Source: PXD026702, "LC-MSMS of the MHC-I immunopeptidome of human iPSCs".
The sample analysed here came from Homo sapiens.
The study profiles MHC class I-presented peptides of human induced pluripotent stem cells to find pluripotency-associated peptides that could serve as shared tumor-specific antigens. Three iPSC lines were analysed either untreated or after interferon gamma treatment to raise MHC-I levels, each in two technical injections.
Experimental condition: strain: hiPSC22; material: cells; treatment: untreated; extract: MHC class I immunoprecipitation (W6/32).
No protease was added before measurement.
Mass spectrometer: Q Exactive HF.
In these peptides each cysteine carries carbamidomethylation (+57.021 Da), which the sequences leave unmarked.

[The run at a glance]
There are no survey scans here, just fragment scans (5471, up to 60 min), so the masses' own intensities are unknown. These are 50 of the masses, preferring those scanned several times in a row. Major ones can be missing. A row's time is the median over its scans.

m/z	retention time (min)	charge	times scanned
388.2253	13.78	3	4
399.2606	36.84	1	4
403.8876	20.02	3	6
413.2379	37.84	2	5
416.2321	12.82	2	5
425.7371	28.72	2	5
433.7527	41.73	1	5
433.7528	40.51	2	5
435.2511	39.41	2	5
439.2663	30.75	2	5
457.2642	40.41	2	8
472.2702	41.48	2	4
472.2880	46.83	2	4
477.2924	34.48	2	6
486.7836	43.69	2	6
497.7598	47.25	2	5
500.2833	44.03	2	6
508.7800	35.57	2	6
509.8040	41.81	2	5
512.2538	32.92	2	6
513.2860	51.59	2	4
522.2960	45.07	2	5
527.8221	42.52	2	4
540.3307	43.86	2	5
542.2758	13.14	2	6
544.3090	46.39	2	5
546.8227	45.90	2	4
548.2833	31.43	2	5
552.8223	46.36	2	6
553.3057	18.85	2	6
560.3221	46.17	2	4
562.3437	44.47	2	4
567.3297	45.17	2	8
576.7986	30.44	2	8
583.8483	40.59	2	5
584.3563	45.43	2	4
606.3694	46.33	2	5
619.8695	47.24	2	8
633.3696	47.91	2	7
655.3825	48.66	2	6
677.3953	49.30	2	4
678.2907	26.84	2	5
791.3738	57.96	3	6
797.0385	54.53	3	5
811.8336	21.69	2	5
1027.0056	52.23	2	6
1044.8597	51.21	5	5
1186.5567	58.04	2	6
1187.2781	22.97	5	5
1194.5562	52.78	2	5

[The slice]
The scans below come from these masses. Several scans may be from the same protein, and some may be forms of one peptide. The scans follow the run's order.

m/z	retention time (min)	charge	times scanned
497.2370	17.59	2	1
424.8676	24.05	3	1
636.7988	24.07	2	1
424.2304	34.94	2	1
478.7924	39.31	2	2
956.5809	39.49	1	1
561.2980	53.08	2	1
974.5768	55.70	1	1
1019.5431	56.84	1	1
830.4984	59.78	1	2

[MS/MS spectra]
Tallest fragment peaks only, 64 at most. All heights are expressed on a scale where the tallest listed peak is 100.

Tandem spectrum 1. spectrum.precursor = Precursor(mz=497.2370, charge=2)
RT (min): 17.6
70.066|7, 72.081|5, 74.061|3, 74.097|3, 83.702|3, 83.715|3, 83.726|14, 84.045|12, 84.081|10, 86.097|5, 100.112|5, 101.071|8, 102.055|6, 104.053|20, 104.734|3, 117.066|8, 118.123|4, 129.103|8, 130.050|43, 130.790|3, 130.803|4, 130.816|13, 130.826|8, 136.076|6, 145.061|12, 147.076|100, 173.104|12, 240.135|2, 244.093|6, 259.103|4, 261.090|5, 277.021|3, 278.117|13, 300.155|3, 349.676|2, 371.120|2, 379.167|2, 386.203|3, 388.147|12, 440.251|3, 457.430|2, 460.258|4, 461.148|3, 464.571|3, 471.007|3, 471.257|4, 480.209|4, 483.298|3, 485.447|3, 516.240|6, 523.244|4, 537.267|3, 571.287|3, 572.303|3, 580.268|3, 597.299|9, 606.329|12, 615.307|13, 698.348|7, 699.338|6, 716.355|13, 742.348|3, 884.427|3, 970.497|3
Assignment: SGNEKVTMQ
ID confidence: secure, 99%
Other candidates: none close
Matched peaks: {"147.076": "y1", "278.117": "y2", "379.167": "y3", "606.329": "y5", "145.061": "b2", "259.103": "b3", "388.147": "b4", "516.240": "b5", "615.307": "b6", "716.355": "b7", "130.050": "y1-NH3", "261.090": "y2-NH3", "371.120": "b4-NH3", "597.299": "b6-H2O", "698.348": "b7-H2O", "699.338": "b7-NH3", "349.676": "b7-H2O^2+", "117.066": "a2", "244.093": "internal NE", "460.258": "internal KVTM", "471.257": "internal NEKV", "72.081": "imm(V)", "74.061": "imm(T)", "84.045": "imm(E-H2O)", "84.081": "imm(K-NH3)", "101.071": "imm(Q)", "102.055": "imm(E)", "104.053": "imm(M)"}

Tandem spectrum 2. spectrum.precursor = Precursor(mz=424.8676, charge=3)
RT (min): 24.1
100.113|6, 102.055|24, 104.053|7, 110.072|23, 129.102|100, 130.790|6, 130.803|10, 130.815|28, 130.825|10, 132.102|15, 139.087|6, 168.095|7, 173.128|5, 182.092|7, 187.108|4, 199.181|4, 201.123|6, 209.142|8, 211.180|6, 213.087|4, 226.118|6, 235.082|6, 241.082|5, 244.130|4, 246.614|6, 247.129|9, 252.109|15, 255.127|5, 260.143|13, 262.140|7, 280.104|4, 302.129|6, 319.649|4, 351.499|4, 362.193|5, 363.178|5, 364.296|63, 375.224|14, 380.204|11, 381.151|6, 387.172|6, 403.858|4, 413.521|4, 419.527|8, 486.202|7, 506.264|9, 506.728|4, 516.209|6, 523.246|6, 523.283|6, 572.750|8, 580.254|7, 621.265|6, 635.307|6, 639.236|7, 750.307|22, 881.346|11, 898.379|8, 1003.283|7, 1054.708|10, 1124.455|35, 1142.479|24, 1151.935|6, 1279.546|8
Assignment: KNHEEEMKDL
ID confidence: secure, 99%
Other candidates: none close
Matched peaks: {"132.102": "y1", "247.129": "y2", "375.224": "y3", "506.264": "y4", "635.307": "y5", "572.750": "y9^2+", "380.204": "b3", "255.127": "b4^2+", "319.649": "b5^2+", "898.379": "b7", "506.728": "y8-H2O^2+", "226.118": "b2-NH3", "362.193": "b3-H2O", "363.178": "b3-NH3", "182.092": "b3-NH3^2+", "246.614": "b4-NH3^2+", "621.265": "b5-NH3", "750.307": "b6-NH3", "881.346": "b7-NH3", "381.151": "internal NHE", "102.055": "imm(E)", "104.053": "imm(M)", "110.072": "imm(H)"}

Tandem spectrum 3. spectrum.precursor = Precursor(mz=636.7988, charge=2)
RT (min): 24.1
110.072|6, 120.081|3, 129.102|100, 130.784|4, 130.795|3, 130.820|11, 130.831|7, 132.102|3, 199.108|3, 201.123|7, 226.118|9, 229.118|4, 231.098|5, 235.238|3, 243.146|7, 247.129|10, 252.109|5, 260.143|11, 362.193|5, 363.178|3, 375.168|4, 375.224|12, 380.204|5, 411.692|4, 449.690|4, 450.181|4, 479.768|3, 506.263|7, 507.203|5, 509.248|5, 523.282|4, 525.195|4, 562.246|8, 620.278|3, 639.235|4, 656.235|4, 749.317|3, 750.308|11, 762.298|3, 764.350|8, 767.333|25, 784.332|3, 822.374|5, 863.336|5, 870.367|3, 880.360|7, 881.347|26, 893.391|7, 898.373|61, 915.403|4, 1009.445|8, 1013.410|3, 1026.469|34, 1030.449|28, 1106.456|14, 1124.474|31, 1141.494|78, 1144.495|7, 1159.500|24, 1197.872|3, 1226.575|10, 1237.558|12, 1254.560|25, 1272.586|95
The same neutral mass as scan 2, in a different charge state and at about the same time. Shared peaks include that scan's b3, b7, y1, y2, y3 and y4.
Assignment: KNHEEEMKDL
ID confidence: secure, 99%
Other candidates: none close
Matched peaks: {"132.102": "y1", "247.129": "y2", "375.224": "y3", "506.263": "y4", "764.350": "y6", "893.391": "y7", "1030.449": "y8", "1144.495": "y9", "243.146": "b2", "380.204": "b3", "509.248": "b4", "767.333": "b6", "898.373": "b7", "449.690": "b7^2+", "1026.469": "b8", "1141.494": "b9", "229.118": "y2-H2O", "226.118": "b2-NH3", "362.193": "b3-H2O", "363.178": "b3-NH3", "620.278": "b5-H2O", "749.317": "b6-H2O", "750.308": "b6-NH3", "375.168": "b6-H2O^2+", "880.360": "b7-H2O", "881.347": "b7-NH3", "1009.445": "b8-NH3", "1124.474": "b9-NH3", "562.246": "b9-H2O^2+", "1272.586": "prec", "252.109": "internal NH", "260.143": "internal MK", "525.195": "internal HEEE", "110.072": "imm(H)"}

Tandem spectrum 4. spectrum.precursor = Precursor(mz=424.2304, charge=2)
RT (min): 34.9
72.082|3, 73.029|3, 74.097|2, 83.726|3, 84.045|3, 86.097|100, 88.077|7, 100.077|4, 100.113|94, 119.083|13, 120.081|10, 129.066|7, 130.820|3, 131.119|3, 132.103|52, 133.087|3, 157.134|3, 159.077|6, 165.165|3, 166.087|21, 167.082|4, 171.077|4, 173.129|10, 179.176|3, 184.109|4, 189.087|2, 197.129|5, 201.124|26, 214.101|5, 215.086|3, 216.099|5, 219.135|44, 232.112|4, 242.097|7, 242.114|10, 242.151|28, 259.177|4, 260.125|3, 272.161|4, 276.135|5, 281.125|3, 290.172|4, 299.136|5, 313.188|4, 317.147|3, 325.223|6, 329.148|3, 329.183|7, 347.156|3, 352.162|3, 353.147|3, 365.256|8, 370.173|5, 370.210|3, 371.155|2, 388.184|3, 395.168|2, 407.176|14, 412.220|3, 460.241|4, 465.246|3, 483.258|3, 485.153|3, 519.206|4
Assignment: GALQSTASL
ID confidence: secure, 99%
Other candidates: none close
Matched peaks: {"132.103": "y1", "219.135": "y2", "290.172": "y3", "129.066": "b2", "242.151": "b3", "370.210": "b4", "201.124": "y2-H2O", "272.161": "y3-H2O", "460.241": "y5-H2O", "159.077": "internal AS", "171.077": "internal ST-H2O", "189.087": "internal ST", "216.099": "internal QS", "242.114": "internal STA-H2O", "260.125": "internal STA", "299.136": "internal QST-H2O", "313.188": "internal ALQ", "317.147": "internal QST", "329.183": "internal LQS", "347.156": "internal STAS", "388.184": "internal QSTA", "84.045": "imm(Q-NH3)", "86.097": "imm(L/I)"}

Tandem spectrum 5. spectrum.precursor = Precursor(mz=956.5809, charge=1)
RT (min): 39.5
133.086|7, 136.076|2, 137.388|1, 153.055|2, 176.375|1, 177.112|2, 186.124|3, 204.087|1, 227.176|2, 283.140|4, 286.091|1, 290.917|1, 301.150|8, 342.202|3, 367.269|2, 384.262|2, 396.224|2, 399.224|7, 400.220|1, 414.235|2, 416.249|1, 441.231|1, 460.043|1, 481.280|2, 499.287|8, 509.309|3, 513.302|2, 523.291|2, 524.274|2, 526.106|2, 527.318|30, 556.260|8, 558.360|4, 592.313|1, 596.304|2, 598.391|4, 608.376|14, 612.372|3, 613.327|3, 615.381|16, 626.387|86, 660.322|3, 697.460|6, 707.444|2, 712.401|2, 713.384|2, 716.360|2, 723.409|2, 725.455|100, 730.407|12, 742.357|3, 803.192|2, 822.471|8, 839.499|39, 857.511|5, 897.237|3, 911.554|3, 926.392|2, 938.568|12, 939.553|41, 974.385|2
Assignment: LLDGKVVNV
ID confidence: secure, 99%
Other candidates: none close
Matched peaks: {"558.360": "y5", "615.381": "y6", "730.407": "y7", "227.176": "b2", "342.202": "b3", "399.224": "b4", "527.318": "b5", "626.387": "b6", "725.455": "b7", "839.499": "b8", "712.401": "y7-H2O", "713.384": "y7-NH3", "509.309": "b5-H2O", "608.376": "b6-H2O", "707.444": "b7-H2O", "822.471": "b8-NH3", "598.391": "a6", "697.460": "a7", "938.568": "prec-H2O", "939.553": "prec-NH3", "186.124": "internal GK", "301.150": "internal DGK", "384.262": "internal GKVV", "400.220": "internal DGKV", "414.235": "internal LDGK"}

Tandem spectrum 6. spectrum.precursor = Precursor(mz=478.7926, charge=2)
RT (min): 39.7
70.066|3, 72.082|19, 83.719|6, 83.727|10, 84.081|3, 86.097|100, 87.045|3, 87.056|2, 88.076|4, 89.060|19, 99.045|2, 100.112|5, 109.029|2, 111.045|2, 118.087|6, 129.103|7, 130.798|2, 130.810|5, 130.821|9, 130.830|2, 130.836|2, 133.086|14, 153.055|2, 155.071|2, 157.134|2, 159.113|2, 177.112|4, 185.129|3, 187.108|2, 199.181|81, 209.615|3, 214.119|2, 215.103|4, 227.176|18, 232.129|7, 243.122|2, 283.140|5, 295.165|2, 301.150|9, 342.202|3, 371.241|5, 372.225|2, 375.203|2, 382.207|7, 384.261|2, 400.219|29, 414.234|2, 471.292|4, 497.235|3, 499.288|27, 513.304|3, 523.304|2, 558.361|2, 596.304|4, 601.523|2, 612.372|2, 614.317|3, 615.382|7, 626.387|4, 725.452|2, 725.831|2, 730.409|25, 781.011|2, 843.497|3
The same neutral mass as scan 5, at another charge and at about the same time. Shared peaks include that scan's b2, b3, b6, b7, y5, y6 and y7.
Assignment: LLDGKVVNV
ID confidence: secure, 99%
Other candidates: none close
Matched peaks: {"118.087": "y1", "232.129": "y2", "558.361": "y5", "615.382": "y6", "730.409": "y7", "843.497": "y8", "227.176": "b2", "342.202": "b3", "626.387": "b6", "725.452": "b7", "214.119": "y2-H2O", "215.103": "y2-NH3", "199.181": "a2", "301.150": "internal DGK", "384.261": "internal GKVV", "400.219": "internal DGKV", "414.234": "internal LDGK", "72.082": "imm(V)", "84.081": "imm(K-NH3)", "86.097": "imm(L/I)", "87.056": "imm(N)"}

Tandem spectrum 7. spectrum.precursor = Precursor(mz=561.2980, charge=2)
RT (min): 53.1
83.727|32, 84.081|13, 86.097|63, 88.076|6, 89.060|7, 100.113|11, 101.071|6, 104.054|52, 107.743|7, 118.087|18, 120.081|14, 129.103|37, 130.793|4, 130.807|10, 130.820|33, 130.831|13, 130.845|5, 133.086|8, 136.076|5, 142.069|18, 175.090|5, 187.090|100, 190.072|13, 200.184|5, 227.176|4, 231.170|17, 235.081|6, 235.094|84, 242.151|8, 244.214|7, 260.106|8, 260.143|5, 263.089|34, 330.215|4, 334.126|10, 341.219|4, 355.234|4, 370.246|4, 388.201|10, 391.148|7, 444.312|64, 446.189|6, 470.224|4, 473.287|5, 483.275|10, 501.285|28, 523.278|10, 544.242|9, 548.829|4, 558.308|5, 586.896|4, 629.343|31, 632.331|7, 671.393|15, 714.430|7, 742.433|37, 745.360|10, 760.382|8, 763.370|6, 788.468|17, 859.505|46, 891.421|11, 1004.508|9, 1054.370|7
Assignment: MMAGMKIQLV
ID confidence: secure, 99%
Other candidates: none close
Matched peaks: {"118.087": "y1", "231.170": "y2", "788.468": "y7", "859.505": "y8", "263.089": "b2", "334.126": "b3", "391.148": "b4", "763.370": "b7", "891.421": "b8", "1004.508": "b9", "341.219": "y3-H2O", "714.430": "y6-NH3", "745.360": "b7-H2O", "235.094": "a2", "260.106": "internal MAG", "355.234": "internal IQL", "370.246": "internal KIQ", "388.201": "internal AGMK", "501.285": "internal MKIQ", "84.081": "imm(K-NH3)", "86.097": "imm(L/I)", "101.071": "imm(Q)", "104.054": "imm(M)"}

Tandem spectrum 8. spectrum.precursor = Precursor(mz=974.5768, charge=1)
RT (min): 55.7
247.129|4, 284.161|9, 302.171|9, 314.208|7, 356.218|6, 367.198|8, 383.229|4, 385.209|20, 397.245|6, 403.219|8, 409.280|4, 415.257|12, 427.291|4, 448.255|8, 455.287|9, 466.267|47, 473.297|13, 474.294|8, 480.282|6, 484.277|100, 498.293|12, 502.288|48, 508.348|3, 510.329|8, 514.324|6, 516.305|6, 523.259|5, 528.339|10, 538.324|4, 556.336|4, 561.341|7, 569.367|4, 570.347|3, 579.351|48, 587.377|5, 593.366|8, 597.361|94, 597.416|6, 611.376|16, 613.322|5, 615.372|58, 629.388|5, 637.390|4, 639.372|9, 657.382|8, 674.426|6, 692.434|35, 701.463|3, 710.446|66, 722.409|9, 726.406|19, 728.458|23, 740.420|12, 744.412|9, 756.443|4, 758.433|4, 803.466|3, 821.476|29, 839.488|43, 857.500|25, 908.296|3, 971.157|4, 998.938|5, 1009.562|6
Assignment: TVTTVILEV
ID confidence: probable, 95%
Other candidates: none close
Matched peaks: {"247.129": "y2", "473.297": "y4", "302.171": "b3", "403.219": "b4", "502.288": "b5", "615.372": "b6", "728.458": "b7", "857.500": "b8", "455.287": "y4-H2O", "385.209": "b4-H2O", "484.277": "b5-H2O", "597.361": "b6-H2O", "710.446": "b7-H2O", "839.488": "b8-H2O", "474.294": "a5", "587.377": "a6", "314.208": "internal TVI", "356.218": "internal ILE", "415.257": "internal TTVI", "427.291": "internal TVIL"}

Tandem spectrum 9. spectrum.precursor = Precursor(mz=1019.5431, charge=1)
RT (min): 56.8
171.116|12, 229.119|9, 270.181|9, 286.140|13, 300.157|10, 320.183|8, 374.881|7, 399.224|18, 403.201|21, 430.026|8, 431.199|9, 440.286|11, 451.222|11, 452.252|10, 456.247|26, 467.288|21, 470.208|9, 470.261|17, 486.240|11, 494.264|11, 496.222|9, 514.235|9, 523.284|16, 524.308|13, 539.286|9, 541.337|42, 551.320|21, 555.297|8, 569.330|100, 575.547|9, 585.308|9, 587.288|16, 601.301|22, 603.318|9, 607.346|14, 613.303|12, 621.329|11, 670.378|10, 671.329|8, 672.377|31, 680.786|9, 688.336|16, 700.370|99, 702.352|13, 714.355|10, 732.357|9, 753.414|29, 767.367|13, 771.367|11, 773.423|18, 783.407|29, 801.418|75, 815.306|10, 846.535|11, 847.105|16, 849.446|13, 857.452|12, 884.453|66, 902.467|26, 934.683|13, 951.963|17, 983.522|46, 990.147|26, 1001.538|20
Assignment: GIVEGLMTTV
ID confidence: secure, 99%
Other candidates: none close
Matched peaks: {"320.183": "y3", "451.222": "y4", "621.329": "y6", "849.446": "y8", "171.116": "b2", "270.181": "b3", "399.224": "b4", "456.247": "b5", "569.330": "b6", "700.370": "b7", "801.418": "b8", "902.467": "b9", "603.318": "y6-H2O", "732.357": "y7-H2O", "551.320": "b6-H2O", "783.407": "b8-H2O", "884.453": "b9-H2O", "541.337": "a6", "672.377": "a7", "773.423": "a8", "1001.538": "prec-H2O", "229.119": "internal VE", "286.140": "internal VEG", "300.157": "internal EGL", "403.201": "internal GLMT", "431.199": "internal EGLM"}

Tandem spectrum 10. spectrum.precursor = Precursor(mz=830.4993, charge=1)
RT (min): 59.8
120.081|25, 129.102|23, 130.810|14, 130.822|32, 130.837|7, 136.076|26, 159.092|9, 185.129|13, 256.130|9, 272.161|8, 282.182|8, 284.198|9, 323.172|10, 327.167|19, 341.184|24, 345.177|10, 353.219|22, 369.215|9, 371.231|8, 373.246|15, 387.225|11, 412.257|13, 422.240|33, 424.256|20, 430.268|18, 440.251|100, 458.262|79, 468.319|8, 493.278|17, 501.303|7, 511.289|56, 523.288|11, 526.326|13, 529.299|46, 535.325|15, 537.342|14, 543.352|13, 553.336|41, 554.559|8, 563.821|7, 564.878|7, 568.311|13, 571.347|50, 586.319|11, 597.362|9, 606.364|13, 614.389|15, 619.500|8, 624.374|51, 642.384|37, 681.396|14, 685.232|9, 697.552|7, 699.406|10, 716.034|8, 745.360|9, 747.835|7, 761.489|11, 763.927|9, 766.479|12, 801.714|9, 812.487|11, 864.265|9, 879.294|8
Assignment: STVGLAGLL
ID confidence: favoured, 80%
Other candidates: ALSSVLAGL, outside chance, 10%
Matched peaks for the leading candidate: {"373.246": "y4", "543.352": "y6", "345.177": "b4", "458.262": "b5", "529.299": "b6", "586.319": "b7", "699.406": "b8", "284.198": "y3-H2O", "327.167": "b4-H2O", "440.251": "b5-H2O", "511.289": "b6-H2O", "568.311": "b7-H2O", "681.396": "b8-H2O", "430.268": "a5", "501.303": "a6", "812.487": "prec-H2O", "371.231": "internal TVGL"}

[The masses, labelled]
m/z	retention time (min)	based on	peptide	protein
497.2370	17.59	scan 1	SGNEKVTMQ	KRT10 (or a close relative), a contaminant
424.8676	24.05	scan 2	KNHEEEMKDL	KRT10 (or a close relative), a contaminant
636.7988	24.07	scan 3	KNHEEEMKDL	KRT10 (or a close relative), a contaminant
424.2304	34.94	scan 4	GALQSTASL	CD24
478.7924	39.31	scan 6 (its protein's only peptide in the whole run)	LLDGKVVNV	AASS (rests on one peptide)
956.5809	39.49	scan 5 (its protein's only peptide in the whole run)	LLDGKVVNV	AASS (rests on one peptide)
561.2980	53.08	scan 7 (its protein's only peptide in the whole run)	MMAGMKIQLV	NTS (rests on one peptide)
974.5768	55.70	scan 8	TVTTVILEV	CPSF3
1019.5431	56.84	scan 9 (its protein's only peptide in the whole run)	GIVEGLMTTV	GAPDH (or a close relative) (rests on one peptide)
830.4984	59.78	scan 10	STVGLAGLL (uncertain)	-

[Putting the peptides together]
- Scans 1, 2 and 3: 2 peptides of Keratin, type I cytoskeletal 10 (KRT10, P13645), a common contaminant. These scans cover residues 143-151 and 285-294 of its 584 residues. 1 of the peptides could also come from a close relative.